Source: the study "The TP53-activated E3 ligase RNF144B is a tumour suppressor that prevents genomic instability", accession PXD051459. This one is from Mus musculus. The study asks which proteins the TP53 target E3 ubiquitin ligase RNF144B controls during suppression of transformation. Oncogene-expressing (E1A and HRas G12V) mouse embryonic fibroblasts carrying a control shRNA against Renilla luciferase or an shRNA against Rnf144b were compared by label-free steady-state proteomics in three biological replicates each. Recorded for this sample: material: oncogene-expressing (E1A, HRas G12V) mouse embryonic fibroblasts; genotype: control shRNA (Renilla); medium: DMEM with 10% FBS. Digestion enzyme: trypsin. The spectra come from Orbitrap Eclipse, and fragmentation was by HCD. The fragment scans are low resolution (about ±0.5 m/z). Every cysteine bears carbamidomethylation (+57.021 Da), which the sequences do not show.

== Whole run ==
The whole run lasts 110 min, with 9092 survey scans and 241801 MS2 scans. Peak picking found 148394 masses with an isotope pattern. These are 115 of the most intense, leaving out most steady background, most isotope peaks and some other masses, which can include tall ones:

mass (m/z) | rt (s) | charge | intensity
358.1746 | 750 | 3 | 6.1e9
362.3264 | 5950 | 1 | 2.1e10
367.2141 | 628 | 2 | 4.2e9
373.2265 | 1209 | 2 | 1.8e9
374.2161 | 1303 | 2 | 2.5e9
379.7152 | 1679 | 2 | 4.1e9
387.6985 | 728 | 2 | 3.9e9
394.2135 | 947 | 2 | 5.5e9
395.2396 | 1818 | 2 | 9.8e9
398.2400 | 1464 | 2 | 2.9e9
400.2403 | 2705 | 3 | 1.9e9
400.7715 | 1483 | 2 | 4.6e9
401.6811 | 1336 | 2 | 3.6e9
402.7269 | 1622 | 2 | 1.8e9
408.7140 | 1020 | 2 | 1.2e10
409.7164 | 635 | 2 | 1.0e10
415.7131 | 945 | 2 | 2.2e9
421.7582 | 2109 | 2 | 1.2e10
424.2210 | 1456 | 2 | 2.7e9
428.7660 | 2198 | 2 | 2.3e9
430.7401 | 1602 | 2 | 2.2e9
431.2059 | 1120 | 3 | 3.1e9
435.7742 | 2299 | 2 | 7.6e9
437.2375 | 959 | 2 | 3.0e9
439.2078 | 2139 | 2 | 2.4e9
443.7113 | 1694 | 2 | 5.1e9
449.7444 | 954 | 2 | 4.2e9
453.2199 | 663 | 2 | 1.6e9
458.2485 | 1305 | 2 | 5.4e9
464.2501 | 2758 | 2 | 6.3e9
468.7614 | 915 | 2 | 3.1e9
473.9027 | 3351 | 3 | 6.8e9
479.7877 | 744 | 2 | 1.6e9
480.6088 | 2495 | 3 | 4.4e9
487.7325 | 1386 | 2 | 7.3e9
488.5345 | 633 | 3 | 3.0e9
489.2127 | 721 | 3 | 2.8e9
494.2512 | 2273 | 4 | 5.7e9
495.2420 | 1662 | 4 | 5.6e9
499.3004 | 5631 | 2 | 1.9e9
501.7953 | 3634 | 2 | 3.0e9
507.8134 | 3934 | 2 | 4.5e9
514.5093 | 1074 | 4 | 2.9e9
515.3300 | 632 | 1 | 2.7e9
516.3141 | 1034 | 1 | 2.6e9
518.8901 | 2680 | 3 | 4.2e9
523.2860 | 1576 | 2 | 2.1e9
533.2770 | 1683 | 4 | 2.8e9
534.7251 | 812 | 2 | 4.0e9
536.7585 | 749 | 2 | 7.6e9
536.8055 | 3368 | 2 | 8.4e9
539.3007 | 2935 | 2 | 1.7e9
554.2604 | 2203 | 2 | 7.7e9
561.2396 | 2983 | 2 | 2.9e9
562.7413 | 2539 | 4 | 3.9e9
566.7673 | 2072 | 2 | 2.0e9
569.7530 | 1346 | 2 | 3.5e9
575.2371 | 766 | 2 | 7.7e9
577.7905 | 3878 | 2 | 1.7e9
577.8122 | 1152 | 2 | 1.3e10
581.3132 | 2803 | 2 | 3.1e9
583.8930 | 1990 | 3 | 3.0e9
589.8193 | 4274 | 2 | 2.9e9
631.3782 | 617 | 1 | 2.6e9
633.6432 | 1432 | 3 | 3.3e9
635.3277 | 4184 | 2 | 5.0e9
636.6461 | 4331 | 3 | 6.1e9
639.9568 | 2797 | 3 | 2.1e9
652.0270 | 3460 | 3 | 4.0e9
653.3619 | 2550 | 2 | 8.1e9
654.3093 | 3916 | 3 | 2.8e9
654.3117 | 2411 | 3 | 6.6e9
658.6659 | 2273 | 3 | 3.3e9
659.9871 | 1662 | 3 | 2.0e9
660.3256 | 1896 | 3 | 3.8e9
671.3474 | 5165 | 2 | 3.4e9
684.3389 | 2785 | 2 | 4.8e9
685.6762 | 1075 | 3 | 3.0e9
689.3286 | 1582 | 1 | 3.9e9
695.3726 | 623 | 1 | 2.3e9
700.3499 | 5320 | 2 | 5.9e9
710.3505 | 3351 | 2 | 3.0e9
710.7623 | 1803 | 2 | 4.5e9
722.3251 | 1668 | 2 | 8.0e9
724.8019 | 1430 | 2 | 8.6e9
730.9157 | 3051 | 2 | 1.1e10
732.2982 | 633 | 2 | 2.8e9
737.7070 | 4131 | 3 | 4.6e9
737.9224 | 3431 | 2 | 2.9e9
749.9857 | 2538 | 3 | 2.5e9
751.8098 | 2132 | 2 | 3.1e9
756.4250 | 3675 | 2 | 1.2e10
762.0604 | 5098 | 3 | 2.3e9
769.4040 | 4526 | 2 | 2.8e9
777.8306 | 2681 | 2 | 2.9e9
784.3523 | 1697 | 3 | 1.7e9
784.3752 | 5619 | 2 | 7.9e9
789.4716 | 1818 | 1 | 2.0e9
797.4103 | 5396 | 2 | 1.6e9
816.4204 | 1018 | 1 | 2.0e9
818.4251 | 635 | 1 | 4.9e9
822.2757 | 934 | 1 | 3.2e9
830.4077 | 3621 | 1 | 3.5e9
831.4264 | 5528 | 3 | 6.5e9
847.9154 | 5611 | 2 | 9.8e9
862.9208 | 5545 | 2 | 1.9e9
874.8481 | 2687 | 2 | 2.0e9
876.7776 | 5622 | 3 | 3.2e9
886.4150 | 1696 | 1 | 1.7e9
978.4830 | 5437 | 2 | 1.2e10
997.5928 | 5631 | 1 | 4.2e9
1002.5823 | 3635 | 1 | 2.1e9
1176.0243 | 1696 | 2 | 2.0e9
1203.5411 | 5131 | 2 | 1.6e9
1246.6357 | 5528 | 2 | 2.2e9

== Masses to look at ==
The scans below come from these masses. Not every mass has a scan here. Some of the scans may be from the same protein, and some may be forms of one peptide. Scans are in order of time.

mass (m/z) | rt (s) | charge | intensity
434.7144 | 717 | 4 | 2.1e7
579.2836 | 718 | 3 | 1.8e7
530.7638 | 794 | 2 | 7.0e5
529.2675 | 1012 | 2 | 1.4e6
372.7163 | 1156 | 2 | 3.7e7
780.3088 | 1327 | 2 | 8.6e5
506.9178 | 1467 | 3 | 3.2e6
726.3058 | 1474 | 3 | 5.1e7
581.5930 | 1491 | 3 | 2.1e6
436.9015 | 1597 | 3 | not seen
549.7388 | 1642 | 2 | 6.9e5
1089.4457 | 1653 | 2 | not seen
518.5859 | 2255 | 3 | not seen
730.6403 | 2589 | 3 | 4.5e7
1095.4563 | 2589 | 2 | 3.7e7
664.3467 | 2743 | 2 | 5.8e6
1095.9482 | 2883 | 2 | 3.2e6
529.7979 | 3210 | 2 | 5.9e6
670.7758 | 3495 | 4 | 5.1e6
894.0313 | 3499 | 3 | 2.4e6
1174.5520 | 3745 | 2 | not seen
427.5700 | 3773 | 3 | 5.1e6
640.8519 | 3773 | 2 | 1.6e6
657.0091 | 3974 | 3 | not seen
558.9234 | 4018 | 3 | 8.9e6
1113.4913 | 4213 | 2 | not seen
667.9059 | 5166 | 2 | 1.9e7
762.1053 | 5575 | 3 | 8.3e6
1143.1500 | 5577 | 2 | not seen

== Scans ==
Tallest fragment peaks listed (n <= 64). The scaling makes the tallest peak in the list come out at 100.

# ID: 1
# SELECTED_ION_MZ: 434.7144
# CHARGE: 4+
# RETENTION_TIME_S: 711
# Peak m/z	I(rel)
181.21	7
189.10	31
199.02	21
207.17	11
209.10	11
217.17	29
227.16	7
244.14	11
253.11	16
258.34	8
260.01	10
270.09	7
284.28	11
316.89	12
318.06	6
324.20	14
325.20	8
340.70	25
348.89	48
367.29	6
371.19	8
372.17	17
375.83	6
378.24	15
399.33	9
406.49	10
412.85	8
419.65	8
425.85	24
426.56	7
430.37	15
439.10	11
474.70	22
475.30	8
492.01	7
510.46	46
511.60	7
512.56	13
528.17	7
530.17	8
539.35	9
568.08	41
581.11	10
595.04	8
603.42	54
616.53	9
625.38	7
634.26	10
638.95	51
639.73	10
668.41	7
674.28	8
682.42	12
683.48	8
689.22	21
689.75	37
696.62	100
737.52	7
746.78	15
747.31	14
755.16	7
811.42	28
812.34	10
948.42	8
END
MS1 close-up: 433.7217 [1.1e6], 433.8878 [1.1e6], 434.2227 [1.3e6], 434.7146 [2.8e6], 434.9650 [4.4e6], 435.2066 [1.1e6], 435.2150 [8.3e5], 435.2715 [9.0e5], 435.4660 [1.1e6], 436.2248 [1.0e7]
Proposed peptide: AATDTAADAHDPARPGAK, almost certain
Protein: Alpha-2-macroglobulin (A2M, Q7SIH1, Bos taurus), a common contaminant
Explained peaks:
b3	244.14
y10(3+)	340.70
y7(2+)	348.89
y4	372.17
y8(2+)	406.49
prec-H2O(4+)	430.37
y9(2+)	474.70
y10(2+)	510.46
y5	528.17
y11(2+)	568.08
y12(2+)	603.42
y13(2+)	638.95
y14(2+)	689.75
y7	696.62
y15(2+)	746.78
y8	811.42
y8 13C	812.34
y9	948.42

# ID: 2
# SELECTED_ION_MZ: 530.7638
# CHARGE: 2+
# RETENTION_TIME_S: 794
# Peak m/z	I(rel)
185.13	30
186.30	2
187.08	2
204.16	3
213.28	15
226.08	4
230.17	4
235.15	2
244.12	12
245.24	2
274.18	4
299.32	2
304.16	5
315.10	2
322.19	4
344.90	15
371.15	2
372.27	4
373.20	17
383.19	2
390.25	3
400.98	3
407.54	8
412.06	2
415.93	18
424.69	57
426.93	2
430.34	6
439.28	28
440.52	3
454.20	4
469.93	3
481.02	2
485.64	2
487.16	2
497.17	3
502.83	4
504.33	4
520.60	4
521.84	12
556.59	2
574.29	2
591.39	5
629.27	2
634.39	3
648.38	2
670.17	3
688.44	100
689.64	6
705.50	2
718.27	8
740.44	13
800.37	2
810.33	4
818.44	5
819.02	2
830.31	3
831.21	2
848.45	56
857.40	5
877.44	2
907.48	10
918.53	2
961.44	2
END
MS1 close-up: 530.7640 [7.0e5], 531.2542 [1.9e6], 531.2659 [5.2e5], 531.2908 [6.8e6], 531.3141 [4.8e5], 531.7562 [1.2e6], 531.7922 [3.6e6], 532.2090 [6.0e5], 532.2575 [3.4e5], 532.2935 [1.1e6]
Proposed peptide: VLCPSNSQR, almost certain
Protein: Aurora kinase A (Aurka, P97477)
Explained peaks:
a2	185.13
b2	213.28
y6(2+)	344.90
y3-H2O	372.27
b3	373.20
y3	390.25
y7-H2O(2+)	415.93
y7(2+)	424.69
y4	504.33
prec-H2O(2+)	521.84
y5	591.39
y6	688.44
b7-H2O	740.44
y7	848.45
y8	961.44

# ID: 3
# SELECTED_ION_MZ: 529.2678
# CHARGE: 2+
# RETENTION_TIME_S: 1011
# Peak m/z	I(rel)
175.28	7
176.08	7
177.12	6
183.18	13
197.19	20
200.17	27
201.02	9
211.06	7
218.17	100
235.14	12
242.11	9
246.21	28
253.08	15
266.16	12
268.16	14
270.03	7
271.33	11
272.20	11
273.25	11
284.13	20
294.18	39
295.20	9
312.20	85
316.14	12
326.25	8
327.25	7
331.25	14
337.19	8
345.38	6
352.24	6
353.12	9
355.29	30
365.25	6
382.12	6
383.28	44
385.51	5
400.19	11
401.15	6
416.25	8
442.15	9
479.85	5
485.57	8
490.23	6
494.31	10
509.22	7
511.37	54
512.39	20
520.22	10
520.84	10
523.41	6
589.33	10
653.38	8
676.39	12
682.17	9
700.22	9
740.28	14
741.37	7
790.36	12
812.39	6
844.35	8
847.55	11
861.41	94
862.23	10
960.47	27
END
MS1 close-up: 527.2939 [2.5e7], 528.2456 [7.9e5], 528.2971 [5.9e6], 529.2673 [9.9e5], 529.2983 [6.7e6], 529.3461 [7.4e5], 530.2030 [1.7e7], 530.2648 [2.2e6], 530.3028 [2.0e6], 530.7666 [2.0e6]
Proposed peptide: PVANSVEDAR, almost certain
Protein: Raftlin (Rftn1, Q6A0D4)
Explained peaks:
y1	175.28
b2	197.19
y2	246.21
b3	268.16
b4-NH3	365.25
b4	382.12
y4	490.23
prec-H2O(2+)	520.22
y5	589.33
y6	676.39
y7	790.36
b8	812.39
y8-NH3	844.35
y8	861.41
y8 13C	862.23
y9	960.47

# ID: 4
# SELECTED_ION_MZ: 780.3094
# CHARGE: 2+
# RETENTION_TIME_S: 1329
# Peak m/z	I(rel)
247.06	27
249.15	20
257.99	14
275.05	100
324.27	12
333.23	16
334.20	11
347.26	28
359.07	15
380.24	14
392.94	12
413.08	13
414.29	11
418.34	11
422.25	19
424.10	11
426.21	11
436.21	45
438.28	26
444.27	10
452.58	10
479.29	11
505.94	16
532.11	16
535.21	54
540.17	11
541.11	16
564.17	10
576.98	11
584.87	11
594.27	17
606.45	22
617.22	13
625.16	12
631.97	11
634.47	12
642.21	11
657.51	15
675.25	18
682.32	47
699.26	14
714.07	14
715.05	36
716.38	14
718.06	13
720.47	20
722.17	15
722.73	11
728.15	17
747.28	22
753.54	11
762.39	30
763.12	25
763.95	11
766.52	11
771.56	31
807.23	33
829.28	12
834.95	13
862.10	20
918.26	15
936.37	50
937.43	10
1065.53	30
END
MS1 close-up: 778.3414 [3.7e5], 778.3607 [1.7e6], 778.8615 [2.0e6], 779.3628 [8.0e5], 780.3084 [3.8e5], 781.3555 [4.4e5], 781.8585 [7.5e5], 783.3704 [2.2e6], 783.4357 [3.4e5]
Proposed peptide: NCYGEESNAVCEK, almost certain
Protein: Alpha-2-macroglobulin (A2M, Q7SIH1, Bos taurus), a common contaminant
Explained peaks:
a2	247.06
b2-NH3	257.99
b2	275.05
y3	436.21
b3	438.28
y4	535.21
y5	606.45
y6	720.47
prec-H2O(2+)	771.56
y7	807.23
y8	936.37
y8 13C	937.43
y9	1065.53

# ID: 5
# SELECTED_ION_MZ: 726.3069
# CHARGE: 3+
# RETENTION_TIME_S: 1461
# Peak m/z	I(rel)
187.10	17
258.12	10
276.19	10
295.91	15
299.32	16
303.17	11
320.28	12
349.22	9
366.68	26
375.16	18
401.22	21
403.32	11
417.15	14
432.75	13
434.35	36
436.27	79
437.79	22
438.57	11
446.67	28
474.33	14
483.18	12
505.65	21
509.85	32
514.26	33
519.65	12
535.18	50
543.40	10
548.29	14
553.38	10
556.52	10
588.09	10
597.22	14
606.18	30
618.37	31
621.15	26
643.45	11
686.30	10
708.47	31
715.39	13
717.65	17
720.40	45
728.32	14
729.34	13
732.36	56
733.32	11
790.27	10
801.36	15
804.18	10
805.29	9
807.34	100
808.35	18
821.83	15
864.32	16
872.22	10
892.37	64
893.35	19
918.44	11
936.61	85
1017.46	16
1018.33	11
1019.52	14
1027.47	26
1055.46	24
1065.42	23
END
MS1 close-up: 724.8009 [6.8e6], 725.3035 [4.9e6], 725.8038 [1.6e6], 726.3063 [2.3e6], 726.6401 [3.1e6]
Relative to scan 4, this peptide measures about 617.29 Da heavier. Shared peaks include that scan's y3, y4, y5, y6, y7, y8 and y9. Moved by the same mass: that scan's b2 to 892.37 (b7 here), b3 to 1055.46 (b8 here).
Proposed peptide: YRNPSNCYGEESNAVCEK, almost certain
Protein: Alpha-2-macroglobulin (A2M, Q7SIH1, Bos taurus), a common contaminant
Explained peaks:
y2-H2O	258.12
y2	276.19
b2-NH3	303.17
b2	320.28
b6(2+)	366.68
b3-NH3	417.15
b3	434.35
y3	436.27
b7(2+)	446.67
b4-NH3	514.26
y4	535.18
y5	606.18
b5	618.37
b10(2+)	621.15
y11(2+)	643.45
y6	720.40
b6	732.36
b6 13C	733.32
y7	807.34
y7 13C	808.35
b14(2+)	821.83
b7	892.37
b7 13C	893.35
y8-H2O	918.44
y8	936.61
b8	1055.46
y9	1065.42

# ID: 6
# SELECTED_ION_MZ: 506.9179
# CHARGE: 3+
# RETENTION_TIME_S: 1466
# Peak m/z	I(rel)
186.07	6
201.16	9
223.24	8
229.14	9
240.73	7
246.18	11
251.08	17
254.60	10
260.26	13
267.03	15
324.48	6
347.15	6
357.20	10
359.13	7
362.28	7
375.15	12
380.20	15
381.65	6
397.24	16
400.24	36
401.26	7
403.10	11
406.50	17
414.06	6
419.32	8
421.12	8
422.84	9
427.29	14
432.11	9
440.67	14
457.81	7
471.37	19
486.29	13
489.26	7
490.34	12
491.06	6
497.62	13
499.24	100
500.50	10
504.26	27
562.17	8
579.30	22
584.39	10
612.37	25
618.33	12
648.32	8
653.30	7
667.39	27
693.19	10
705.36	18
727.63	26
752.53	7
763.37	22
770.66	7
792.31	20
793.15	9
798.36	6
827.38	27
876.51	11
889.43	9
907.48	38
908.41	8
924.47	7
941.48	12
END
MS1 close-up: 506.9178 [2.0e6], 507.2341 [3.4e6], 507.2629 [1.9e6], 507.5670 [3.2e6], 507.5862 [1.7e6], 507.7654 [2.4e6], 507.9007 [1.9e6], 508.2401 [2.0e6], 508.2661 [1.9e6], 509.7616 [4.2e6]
Proposed peptide: RGGEVLDSSQDDIK, almost certain
Protein: ATP-dependent clpX-like chaperone, mitochondrial (Clpx, Q9JHS4)
Explained peaks:
a2	186.07
y2	260.26
y3-H2O	357.20
y3	375.15
b4	400.24
b4 13C	401.26
y4	490.34
b5	499.24
a6	584.39
b6	612.37
y5	618.33
y12(2+)	653.30
y6	705.36
y7	792.31
y7 13C	793.15
y8-H2O	889.43
y8	907.48
y8 13C	908.41

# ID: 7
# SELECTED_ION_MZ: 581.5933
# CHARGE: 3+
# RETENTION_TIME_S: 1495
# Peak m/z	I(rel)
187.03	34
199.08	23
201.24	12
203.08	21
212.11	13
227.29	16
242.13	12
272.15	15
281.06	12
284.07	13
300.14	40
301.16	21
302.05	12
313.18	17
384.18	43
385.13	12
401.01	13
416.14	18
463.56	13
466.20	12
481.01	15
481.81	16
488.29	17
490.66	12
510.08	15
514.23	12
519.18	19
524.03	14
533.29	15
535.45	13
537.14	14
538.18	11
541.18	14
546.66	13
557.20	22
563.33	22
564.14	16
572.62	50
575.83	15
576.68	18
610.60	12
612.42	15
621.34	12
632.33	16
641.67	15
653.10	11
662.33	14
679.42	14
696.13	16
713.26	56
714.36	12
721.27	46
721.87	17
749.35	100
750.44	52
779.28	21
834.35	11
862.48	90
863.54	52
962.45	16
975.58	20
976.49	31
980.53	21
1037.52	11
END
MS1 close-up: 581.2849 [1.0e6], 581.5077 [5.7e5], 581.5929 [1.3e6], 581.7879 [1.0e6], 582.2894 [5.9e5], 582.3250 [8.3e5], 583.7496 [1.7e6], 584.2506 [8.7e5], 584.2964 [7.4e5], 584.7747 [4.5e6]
Proposed peptide: SDVCEDGPGLTAEQHK, almost certain
Protein: tRNA N(3)-cytidine methyltransferase METTL2 (Mettl2, Q8BMK1)
Explained peaks:
b2	203.08
y2 or b3-H2O	284.07
y9(2+)	490.66
y10(2+)	519.18
y4	541.18
prec-H2O(3+)	575.83
y11(2+)	576.68
y5	612.42
y12(2+)	641.67
y6	713.26
y6 13C	714.36
y13(2+) or b14-H2O(2+)	721.27
y9	980.53
y10	1037.52

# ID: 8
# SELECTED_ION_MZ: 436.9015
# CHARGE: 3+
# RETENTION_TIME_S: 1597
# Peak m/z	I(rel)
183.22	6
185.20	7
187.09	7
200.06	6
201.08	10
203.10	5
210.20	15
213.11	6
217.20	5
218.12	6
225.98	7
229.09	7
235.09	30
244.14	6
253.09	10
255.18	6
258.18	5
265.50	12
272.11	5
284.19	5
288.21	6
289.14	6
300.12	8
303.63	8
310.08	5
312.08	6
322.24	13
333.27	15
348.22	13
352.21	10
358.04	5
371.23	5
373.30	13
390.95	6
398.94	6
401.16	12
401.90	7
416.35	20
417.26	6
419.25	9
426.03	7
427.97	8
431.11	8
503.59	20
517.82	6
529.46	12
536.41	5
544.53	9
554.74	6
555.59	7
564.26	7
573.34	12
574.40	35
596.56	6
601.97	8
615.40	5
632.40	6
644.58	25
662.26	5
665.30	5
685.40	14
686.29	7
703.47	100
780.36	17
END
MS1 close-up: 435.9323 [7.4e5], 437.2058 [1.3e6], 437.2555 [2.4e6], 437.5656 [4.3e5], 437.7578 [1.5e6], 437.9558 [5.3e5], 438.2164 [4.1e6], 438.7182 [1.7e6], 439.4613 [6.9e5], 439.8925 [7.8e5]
Proposed peptide: DREYTDIIRK, almost certain
Protein: Ubiquitin-conjugating enzyme E2 R1 (Cdc34, Q8CFI2)
Explained peaks:
b3(2+)	201.08
a2	244.14
b2-NH3	255.18
y4(2+)	265.50
b2	272.11
b5(2+)	333.27
y6(2+) or a3	373.30
b3	401.16
y3	416.35
y3 13C	417.26
y4	529.46
b4	564.26
y5	644.58
b5	665.30
b6	780.36

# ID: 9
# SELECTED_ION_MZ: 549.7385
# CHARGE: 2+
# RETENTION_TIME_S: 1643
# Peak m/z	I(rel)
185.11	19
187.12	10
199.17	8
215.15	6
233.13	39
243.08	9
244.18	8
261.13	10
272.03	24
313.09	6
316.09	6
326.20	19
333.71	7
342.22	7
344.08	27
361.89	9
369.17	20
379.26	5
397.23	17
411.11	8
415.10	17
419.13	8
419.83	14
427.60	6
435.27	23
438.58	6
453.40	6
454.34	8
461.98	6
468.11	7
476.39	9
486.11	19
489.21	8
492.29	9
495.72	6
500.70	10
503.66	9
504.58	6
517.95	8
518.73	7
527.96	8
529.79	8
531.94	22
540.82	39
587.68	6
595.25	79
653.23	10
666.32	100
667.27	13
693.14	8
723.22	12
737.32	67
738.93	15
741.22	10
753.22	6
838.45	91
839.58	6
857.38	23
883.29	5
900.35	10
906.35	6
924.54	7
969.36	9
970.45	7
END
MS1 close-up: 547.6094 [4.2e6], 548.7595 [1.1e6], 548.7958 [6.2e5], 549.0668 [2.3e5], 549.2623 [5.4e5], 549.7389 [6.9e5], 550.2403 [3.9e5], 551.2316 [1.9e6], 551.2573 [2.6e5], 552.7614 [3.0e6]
Proposed peptide: EMTAACYPR, almost certain
Protein: DNA mismatch repair protein Mlh1 (Mlh1, Q9JK91)
Explained peaks:
a2	233.13
b2-H2O	243.08
b2	261.13
y5(2+)	333.71
b3-H2O	344.08
y6(2+)	369.17
b4-H2O	415.10
y7(2+)	419.83
y3	435.27
prec-H2O(2+)	540.82
y4	595.25
y5	666.32
y5 13C	667.27
y6	737.32
y7	838.45
y7 13C	839.58
b8-H2O	906.35
y8	969.36
y8 13C	970.45

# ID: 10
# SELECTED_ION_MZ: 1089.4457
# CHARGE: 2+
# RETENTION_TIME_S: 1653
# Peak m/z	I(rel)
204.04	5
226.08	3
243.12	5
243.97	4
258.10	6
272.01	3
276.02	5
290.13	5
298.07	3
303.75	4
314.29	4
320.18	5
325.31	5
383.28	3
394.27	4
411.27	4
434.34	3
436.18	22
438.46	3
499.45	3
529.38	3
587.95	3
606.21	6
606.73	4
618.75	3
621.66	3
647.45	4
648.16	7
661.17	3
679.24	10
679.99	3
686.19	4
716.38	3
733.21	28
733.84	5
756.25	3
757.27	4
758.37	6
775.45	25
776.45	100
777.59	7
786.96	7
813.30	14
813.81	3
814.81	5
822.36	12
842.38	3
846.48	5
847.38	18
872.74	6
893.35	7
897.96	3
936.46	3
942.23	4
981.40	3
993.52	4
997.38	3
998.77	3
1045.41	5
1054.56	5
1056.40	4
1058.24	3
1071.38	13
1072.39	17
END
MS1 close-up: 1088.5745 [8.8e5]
Against scan 5, this peptide measures about 0.98 Da heavier. The peaks in common include that scan's b2, b3, y3, y5 and y8.
Proposed peptide: YRNPSN(+0.98)CYGEESNAVCEK, highly likely; or YRN(+0.98)PSNCYGEESNAVCEK, less likely
Protein: Alpha-2-macroglobulin (A2M, Q7SIH1, Bos taurus), a common contaminant
Explained peaks (top candidate):
y2-H2O	258.10
b2	320.18
b3	434.34
y3	436.18
y5	606.21
b6-NH3	716.38
b6	733.21
b14-H2O(2+)	813.30
b14(2+)	822.36
b7	893.35
y8	936.46
b8	1056.40

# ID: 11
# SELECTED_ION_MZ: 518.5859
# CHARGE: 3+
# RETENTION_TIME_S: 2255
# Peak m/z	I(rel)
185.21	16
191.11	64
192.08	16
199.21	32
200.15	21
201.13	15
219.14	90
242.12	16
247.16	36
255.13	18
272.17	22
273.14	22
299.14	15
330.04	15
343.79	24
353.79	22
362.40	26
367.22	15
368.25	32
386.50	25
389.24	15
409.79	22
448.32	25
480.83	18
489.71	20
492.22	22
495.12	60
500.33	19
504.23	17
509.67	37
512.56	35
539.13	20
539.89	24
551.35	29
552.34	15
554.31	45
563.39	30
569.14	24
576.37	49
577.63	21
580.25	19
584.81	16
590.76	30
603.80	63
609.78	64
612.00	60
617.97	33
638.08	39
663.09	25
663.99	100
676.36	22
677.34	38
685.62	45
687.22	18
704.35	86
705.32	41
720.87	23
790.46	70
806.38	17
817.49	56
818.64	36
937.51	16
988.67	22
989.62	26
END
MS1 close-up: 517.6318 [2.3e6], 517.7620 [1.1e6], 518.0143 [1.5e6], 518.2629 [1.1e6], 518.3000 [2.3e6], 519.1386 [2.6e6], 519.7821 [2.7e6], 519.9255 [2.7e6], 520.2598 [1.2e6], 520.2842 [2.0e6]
Proposed peptide: unknown

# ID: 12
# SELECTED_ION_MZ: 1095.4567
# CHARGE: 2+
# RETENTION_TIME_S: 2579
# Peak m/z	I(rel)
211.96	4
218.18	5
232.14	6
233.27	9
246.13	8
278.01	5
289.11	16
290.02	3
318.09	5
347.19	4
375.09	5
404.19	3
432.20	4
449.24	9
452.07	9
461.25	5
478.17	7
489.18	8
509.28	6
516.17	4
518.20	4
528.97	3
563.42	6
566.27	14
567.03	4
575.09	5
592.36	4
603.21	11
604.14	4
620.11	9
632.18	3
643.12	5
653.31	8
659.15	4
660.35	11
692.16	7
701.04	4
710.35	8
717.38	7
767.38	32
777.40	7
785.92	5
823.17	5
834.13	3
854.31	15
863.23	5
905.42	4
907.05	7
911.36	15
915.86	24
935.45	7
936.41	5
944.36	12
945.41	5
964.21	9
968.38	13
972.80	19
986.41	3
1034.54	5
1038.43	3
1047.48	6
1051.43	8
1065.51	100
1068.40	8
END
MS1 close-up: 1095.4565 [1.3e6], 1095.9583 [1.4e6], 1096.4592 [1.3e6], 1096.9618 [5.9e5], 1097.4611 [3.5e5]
Proposed peptide: NMGGPYGGGNYGPGGSGGSGGYGGR, almost certain
Protein: Heterogeneous nuclear ribonucleoproteins A2/B1 (Hnrnpa2b1, O88569)
Explained peaks:
y2	232.14
b2	246.13
y3	289.11
y4	452.07
y5	509.28
y6	566.27
b6-NH3	603.21
b6-NH3 13C	604.14
b6	620.11
y7	653.31
b7-H2O	659.15
b7-NH3	660.35
y8	710.35
b8-NH3	717.38
y9	767.38
y10	854.31
b10	905.42
y11	911.36
y21(2+)	915.86
y22(2+)	944.36
y12	968.38
y23(2+)	972.80
y24(2+)	1038.43
y13-H2O	1047.48
b11-NH3	1051.43
y13	1065.51
b11	1068.40

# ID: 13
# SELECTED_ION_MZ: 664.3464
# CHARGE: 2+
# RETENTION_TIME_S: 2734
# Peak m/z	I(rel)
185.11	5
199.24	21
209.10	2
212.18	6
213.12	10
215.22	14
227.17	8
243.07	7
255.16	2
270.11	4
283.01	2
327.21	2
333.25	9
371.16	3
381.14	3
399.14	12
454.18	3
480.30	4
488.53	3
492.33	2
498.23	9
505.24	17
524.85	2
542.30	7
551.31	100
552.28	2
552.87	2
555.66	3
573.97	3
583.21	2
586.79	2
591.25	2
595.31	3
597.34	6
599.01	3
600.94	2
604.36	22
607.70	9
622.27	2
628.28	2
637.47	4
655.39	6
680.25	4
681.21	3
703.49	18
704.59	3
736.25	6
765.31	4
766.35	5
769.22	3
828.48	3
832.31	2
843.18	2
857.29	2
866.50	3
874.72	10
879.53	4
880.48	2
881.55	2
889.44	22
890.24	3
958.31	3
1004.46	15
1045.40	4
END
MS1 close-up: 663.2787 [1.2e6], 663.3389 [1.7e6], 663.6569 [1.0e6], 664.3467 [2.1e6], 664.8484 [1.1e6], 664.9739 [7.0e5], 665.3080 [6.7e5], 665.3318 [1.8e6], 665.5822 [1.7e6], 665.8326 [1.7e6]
Proposed peptide: ILPDGEVVGDSAR, almost certain
Protein: Alpha-2-macroglobulin (A2M, Q7SIH1, Bos taurus), a common contaminant
Explained peaks:
a2	199.24
b2-H2O	209.10
b2	227.17
y3	333.25
y5	505.24
y11(2+)	551.31
a6	597.34
y6	604.36
y12(2+)	607.70
prec-H2O(2+)	655.39
y7	703.49
y7 13C	704.59
y9	889.44
y9 13C	890.24
y10	1004.46

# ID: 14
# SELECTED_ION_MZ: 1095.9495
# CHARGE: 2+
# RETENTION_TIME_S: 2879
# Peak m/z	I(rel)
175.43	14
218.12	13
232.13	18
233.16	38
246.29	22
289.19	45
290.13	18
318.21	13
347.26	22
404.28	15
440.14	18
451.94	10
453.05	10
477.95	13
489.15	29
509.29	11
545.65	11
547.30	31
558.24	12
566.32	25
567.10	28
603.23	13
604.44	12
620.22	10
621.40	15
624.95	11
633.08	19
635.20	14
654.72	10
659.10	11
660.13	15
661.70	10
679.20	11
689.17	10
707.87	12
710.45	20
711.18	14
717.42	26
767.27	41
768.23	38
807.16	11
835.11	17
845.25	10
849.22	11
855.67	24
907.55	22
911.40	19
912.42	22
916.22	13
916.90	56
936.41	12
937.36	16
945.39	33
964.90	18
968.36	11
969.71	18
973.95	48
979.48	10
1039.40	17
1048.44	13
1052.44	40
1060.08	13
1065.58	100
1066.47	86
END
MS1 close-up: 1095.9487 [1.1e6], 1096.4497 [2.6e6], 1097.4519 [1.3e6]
Relative to scan 12, this peptide measures about 0.99 Da heavier. Shared peaks include scan 12's y3, y5, y6, y8, y9, y11, y12 and y13.
Proposed peptide: NMGGPYGGGN(+0.98)YGPGGSGGSGGYGGR, more likely than not; or N(+0.98)MGGPYGGGNYGPGGSGGSGGYGGR, less likely
Protein: Heterogeneous nuclear ribonucleoproteins A2/B1 (Hnrnpa2b1, O88569)
Explained peaks (top candidate):
a2	218.12
y2	232.13
b2	246.29
y3	289.19
b5-NH3	440.14
y5	509.29
y6	566.32
b6-NH3	603.23
b6	620.22
b7-NH3	660.13
y8	710.45
b8-NH3	717.42
y9	767.27
y11	911.40
y22(2+)	945.39
y12	968.36
y13-NH3	1048.44
b11-NH3	1052.44
y13	1065.58
y13 13C	1066.47

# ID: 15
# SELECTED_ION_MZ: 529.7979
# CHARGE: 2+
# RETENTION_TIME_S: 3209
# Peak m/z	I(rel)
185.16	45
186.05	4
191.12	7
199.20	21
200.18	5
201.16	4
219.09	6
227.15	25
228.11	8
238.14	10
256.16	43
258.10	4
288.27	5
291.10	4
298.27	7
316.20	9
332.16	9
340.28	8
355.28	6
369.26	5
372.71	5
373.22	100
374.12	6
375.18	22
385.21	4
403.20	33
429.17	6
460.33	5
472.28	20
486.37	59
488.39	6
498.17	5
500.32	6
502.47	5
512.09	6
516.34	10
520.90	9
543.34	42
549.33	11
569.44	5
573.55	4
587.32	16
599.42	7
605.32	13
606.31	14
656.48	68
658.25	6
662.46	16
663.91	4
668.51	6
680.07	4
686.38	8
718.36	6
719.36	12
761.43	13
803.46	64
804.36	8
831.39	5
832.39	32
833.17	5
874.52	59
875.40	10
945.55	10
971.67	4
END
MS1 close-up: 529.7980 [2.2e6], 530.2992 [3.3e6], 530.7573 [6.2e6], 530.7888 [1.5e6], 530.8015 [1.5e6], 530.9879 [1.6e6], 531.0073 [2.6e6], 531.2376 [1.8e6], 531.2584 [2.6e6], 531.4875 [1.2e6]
Proposed peptide: SPAFLAVPEK, almost certain
Protein: Alpha-2-macroglobulin (A2M, Q7SIH1, Bos taurus), a common contaminant
Explained peaks:
b2	185.16
b3-H2O	238.14
b3	256.16
y2-H2O	258.10
y3-H2O	355.28
y3	373.22
y3 13C	374.12
a4	375.18
b4-H2O	385.21
b4	403.20
y4	472.28
y9(2+)	486.37
b5	516.34
prec-H2O(2+)	520.90
y5	543.34
b6-H2O	569.44
b6	587.32
y6	656.48
b7-H2O	668.51
b7	686.38
y7	803.46
y7 13C	804.36
y8	874.52
y8 13C	875.40
y9	971.67

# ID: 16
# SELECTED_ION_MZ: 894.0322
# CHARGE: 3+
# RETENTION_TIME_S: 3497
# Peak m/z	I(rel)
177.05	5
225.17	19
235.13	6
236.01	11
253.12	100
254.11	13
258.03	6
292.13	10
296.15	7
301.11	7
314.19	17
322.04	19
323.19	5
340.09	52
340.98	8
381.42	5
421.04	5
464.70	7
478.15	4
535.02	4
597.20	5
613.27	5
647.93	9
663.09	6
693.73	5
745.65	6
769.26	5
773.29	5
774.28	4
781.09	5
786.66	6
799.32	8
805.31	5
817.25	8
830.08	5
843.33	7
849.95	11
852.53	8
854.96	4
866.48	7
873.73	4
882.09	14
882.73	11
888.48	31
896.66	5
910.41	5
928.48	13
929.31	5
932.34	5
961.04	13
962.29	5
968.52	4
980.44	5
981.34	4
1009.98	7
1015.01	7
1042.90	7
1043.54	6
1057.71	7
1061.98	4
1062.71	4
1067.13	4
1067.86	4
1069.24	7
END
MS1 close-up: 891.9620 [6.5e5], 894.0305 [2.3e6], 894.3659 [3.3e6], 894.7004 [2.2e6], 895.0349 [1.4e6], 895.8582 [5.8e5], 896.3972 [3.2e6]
Proposed peptide: DHSPCYGYQWLSEEHQDAYHSA, almost certain
Protein: Alpha-2-macroglobulin (A2M, Q7SIH1, Bos taurus), a common contaminant
Explained peaks:
y2	177.05
a2	225.17
b2-H2O	235.13
b2	253.12
y3-H2O	296.15
y3	314.19
b3-H2O	322.04
b3	340.09
b5	597.20
b10(2+)	647.93
b7-H2O	799.32
b7	817.25
y21-H2O(3+)	849.95
prec-H2O(3+)	888.48
y8-H2O	910.41
y8	928.48
y8 13C	929.31
y16(2+)	961.04
b8	980.44
b17(2+)	1067.13

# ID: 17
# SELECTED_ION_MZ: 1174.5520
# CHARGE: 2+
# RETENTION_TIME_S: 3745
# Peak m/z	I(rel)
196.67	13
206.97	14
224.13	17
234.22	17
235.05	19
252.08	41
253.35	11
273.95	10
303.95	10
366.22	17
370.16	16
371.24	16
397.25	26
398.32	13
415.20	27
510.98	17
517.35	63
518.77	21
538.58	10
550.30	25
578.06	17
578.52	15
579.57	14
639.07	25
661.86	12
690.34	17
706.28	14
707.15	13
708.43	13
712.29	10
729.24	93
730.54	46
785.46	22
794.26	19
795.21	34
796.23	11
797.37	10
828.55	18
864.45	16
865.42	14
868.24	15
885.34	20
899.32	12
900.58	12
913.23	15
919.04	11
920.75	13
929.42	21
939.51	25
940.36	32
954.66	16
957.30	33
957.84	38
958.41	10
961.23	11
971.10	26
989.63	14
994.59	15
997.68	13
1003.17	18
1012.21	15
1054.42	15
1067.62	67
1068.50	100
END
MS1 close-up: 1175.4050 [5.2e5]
Proposed peptide: HNYYESYPLNPAAVPDNVER, almost certain
Protein: Bifunctional arginine demethylase and lysyl-hydroxylase JMJD6 (Jmjd6, Q9ERI5)
Explained peaks:
a2	224.13
b2-H2O	234.22
b2-NH3	235.05
b2	252.08
b3-H2O	397.25
b3	415.20
y4	517.35
a4	550.30
b5-NH3	690.34
y6	729.24
b6	794.26
y7	828.55
y8	899.32
a7	929.42
b7-H2O	939.51
b7-NH3	940.36
b7	957.30
b8	1054.42
y10	1067.62

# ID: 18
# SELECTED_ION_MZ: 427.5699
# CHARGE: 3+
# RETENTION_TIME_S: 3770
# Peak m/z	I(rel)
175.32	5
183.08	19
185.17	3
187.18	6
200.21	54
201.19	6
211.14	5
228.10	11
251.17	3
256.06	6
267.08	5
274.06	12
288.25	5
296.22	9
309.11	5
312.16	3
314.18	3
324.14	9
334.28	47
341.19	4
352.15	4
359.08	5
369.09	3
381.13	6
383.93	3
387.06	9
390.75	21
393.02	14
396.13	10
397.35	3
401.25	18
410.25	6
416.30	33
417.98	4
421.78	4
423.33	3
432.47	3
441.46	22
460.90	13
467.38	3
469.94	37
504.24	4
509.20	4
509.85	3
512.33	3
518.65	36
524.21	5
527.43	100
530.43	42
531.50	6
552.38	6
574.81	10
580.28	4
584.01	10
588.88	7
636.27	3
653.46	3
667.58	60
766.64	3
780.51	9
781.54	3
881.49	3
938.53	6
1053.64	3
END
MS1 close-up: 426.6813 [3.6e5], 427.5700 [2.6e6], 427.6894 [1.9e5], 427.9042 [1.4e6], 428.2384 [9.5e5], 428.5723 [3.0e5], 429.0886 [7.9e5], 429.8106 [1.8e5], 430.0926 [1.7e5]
Proposed peptide: NLN(+0.98)GTLHELLR, highly likely
Protein: Delta-1-pyrroline-5-carboxylate synthase (Aldh18a1, Q9Z110)
Explained peaks:
a2	200.21
b2-NH3	211.14
b2	228.10
b5(2+)	251.17
y2	288.25
y5(2+)	334.28
y6(2+)	390.75
y3	401.25
y7(2+)	441.46
y8-H2O(2+)	460.90
y8(2+)	469.94
y4-H2O	512.33
y9(2+)	527.43
y4	530.43
y4 13C	531.50
y10-H2O(2+)	574.81
y10(2+)	584.01
y5	667.58
y6	780.51
y6 13C	781.54
y7	881.49
y8	938.53
y9	1053.64

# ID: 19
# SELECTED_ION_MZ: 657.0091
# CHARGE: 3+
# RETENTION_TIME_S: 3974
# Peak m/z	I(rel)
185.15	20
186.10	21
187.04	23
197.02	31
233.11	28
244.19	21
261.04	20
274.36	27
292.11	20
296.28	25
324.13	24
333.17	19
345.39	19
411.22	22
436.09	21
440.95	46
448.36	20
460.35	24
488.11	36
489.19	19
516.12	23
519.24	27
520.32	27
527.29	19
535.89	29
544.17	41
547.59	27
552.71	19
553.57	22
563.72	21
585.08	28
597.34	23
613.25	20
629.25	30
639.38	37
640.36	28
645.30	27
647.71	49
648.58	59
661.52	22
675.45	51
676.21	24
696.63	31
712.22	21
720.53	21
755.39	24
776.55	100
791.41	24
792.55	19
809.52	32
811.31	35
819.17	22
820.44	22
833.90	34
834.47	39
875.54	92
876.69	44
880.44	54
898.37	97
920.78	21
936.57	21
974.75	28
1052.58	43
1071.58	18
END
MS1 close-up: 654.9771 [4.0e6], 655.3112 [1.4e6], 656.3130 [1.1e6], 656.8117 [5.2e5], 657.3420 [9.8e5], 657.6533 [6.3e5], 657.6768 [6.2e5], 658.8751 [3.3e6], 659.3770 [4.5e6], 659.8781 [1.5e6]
Proposed peptide: (+42.01)-SDKDPPESPVVTGVASTLK, almost certain
Protein: Protein FAM114A2 (Fam114a2, Q8VE88)
Explained peaks:
b3(2+)	187.04
y4	448.36
b4 or y10(2+)	488.11
y5	519.24
b5	585.08
b11(2+)	597.34
b12(2+)	647.71
y7	675.45
y8	776.55
b7	811.31
y9	875.54
y9 13C	876.69
b8-H2O	880.44
b8	898.37
y18(2+)	920.78
y10	974.75
y11	1071.58

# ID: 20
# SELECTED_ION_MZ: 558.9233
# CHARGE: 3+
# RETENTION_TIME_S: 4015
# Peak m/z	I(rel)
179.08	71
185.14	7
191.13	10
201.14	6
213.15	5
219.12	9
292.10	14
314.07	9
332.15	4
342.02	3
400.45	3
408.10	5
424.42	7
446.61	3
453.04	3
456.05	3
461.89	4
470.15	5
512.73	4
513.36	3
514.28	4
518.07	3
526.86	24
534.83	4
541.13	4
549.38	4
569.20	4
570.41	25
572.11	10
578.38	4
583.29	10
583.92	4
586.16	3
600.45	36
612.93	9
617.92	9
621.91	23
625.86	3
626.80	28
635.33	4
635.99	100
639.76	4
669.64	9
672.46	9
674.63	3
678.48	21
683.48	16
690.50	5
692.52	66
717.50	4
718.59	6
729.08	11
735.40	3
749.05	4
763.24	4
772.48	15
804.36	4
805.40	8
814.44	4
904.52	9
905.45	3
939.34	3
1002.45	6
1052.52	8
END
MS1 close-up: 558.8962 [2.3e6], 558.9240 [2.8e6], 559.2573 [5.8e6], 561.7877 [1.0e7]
Proposed peptide: MSIFGHSMGGHGALIC, almost certain
Protein: S-formylglutathione hydrolase (Esd, Q9R0P3)
Explained peaks:
y1	179.08
a2	191.13
b2-H2O	201.14
b2	219.12
y2	292.10
b3-H2O	314.07
b3	332.15
y11(2+)	570.41
b11(2+)	572.11
b12(2+)	600.45
b13-H2O(2+)	626.80
b13(2+)	635.99
y13(2+)	672.46
b14-H2O(2+)	683.48
b14(2+)	692.52
y14(2+)	729.08
b15(2+)	749.05
y15(2+)	772.48
y10	1002.45

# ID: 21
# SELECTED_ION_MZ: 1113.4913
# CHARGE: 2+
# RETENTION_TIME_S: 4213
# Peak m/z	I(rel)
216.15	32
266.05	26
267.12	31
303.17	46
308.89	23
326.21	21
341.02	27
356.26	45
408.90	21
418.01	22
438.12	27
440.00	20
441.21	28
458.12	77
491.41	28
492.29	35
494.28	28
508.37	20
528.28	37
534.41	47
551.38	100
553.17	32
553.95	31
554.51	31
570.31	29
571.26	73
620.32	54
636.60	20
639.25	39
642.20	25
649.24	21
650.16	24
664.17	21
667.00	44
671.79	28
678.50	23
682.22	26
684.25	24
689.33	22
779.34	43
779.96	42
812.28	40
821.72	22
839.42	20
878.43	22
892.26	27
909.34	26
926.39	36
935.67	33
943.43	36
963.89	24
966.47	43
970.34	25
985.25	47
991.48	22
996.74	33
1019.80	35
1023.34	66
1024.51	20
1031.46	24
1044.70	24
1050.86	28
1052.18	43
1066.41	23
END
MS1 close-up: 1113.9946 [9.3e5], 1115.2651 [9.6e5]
Proposed peptide: NTQNLLQMPYGCGEQN(+0.98)MAR, more likely than not; or NTQNLLQMPYGCGEQ(+0.98)NMAR, less likely
Protein: Alpha-2-macroglobulin (A2M, Q7SIH1, Bos taurus), a common contaminant
Explained peaks (top candidate):
b2	216.15
b3-H2O	326.21
b4-NH3	441.21
b4	458.12
y4	492.29
b5-H2O	553.17
b5	571.26
y5	620.32
y11(2+)	642.20
b6	684.25
b7	812.28
b8-NH3	926.39
b8	943.43
y8	966.47
y9	1023.34
y9 13C	1024.51

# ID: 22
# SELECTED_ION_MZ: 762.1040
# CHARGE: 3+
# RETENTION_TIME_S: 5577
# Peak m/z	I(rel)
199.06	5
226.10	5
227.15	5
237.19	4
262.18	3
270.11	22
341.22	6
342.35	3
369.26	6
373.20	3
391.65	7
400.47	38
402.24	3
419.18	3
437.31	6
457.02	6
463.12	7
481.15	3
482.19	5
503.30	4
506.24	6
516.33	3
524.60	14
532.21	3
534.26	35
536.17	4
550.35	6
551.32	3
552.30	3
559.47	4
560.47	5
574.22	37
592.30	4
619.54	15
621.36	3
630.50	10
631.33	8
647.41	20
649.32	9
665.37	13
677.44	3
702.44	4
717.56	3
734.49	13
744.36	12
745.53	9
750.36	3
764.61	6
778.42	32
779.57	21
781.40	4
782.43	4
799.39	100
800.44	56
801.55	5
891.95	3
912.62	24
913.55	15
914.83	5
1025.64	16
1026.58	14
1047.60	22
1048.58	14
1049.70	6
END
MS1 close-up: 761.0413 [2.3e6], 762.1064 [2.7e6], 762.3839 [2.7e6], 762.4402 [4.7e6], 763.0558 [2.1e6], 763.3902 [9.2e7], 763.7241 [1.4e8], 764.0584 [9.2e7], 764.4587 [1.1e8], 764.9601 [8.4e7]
Proposed peptide: HVSILDLPGDVLIIPQATLGGR, almost certain
Protein: D-aminoacyl-tRNA deacylase 2 (Dtd2, Q8BHA3)
Explained peaks:
b2	237.19
y8(2+)	400.47
y4	402.24
b4	437.31
y5	503.30
b10(2+)	524.60
b5	550.35
y6 or b11(2+)	574.22
y12(2+)	619.54
b12(2+)	630.50
b6-H2O	647.41
b6	665.37
y7	702.44
b14-H2O(2+)	734.49
b7	778.42
b7 13C	779.57
y8-H2O	781.40
y8-NH3	782.43
y8	799.39
y8 13C	800.44
y9	912.62
y9 13C	913.55
y10	1025.64
b10	1047.60
b10 13C	1048.58

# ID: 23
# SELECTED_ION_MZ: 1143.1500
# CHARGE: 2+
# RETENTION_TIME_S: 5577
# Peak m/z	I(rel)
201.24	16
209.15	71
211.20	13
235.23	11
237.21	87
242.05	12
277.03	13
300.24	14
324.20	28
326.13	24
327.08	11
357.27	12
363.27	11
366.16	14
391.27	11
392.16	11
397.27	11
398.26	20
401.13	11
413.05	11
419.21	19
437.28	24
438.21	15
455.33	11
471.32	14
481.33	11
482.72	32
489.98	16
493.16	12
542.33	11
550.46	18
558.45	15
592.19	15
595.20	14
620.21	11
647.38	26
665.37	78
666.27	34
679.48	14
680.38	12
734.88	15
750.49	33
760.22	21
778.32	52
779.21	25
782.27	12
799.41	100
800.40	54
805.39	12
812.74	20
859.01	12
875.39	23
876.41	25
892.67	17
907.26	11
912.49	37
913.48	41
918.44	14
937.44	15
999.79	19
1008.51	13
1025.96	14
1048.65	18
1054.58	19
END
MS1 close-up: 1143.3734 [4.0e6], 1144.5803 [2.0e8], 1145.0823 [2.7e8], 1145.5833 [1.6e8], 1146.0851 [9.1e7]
Proposed peptide: HVSILDLPGDVLIIPQATLGGR isolated at M+1, about even; or HVSILDLPGDVLIIPQ(+0.98)ATLGGR, less likely
Protein: D-aminoacyl-tRNA deacylase 2 (Dtd2, Q8BHA3), if the peptide is right
Explained peaks (top candidate):
a2	209.15
b2	237.21
b3	324.20
b4-H2O	419.21
b4	437.28
b5	550.46
b6-H2O	647.38
b6	665.37
b6 13C	666.27
a7	750.49
b7	778.32
b7 13C	779.21
y8	799.41
y8 13C	800.40
b8	875.39
y9	912.49

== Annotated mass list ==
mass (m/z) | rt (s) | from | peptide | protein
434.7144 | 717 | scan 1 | AATDTAADAHDPARPGAK | A2M of Bos taurus, a contaminant
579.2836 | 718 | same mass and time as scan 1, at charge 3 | AATDTAADAHDPARPGAK | A2M of Bos taurus, a contaminant
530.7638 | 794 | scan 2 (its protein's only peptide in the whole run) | VLCPSNSQR | Aurka (rests on one peptide)
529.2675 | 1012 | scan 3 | PVANSVEDAR | Rftn1
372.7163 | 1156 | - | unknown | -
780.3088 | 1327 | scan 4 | NCYGEESNAVCEK | A2M of Bos taurus, a contaminant
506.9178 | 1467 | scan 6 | RGGEVLDSSQDDIK | Clpx
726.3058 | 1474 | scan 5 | YRNPSNCYGEESNAVCEK | A2M of Bos taurus, a contaminant
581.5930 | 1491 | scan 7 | SDVCEDGPGLTAEQHK | Mettl2
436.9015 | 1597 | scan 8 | DREYTDIIRK | Cdc34
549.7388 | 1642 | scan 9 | EMTAACYPR | Mlh1
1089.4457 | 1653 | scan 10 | YRNPSN(+0.98)CYGEESNAVCEK (site uncertain) | A2M of Bos taurus, a contaminant
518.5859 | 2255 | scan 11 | unknown | -
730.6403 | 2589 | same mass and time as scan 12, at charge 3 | NMGGPYGGGNYGPGGSGGSGGYGGR | Hnrnpa2b1
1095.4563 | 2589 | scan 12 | NMGGPYGGGNYGPGGSGGSGGYGGR | Hnrnpa2b1
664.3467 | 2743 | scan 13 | ILPDGEVVGDSAR | A2M of Bos taurus, a contaminant
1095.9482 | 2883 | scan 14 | NMGGPYGGGN(+0.98)YGPGGSGGSGGYGGR (site uncertain) | Hnrnpa2b1
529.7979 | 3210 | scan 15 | SPAFLAVPEK | A2M of Bos taurus, a contaminant
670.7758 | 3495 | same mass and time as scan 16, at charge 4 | DHSPCYGYQWLSEEHQDAYHSA | A2M of Bos taurus, a contaminant
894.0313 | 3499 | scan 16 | DHSPCYGYQWLSEEHQDAYHSA | A2M of Bos taurus, a contaminant
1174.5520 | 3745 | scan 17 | HNYYESYPLNPAAVPDNVER | Jmjd6
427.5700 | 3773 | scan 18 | NLN(+0.98)GTLHELLR | Aldh18a1
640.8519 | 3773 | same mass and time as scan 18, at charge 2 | NLN(+0.98)GTLHELLR | Aldh18a1
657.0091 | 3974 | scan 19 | (+42.01)-SDKDPPESPVVTGVASTLK | Fam114a2
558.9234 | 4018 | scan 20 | MSIFGHSMGGHGALIC | Esd
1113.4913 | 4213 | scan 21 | NTQNLLQMPYGCGEQN(+0.98)MAR (site uncertain) | A2M of Bos taurus, a contaminant
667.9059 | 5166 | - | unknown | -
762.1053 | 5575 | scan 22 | HVSILDLPGDVLIIPQATLGGR | Dtd2
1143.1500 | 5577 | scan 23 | HVSILDLPGDVLIIPQATLGGR isolated at M+1 (uncertain) | Dtd2, if the peptide is right

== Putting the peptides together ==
- Scans 1, 4, 5, 10, 13, 15, 16 and 21: 7 peptides of Alpha-2-macroglobulin (A2M, Q7SIH1, Bos taurus), a common contaminant. These scans cover residues 272-289, 427-448, 545-557, 833-842, 946-963 and 998-1016 of its 1510 residues.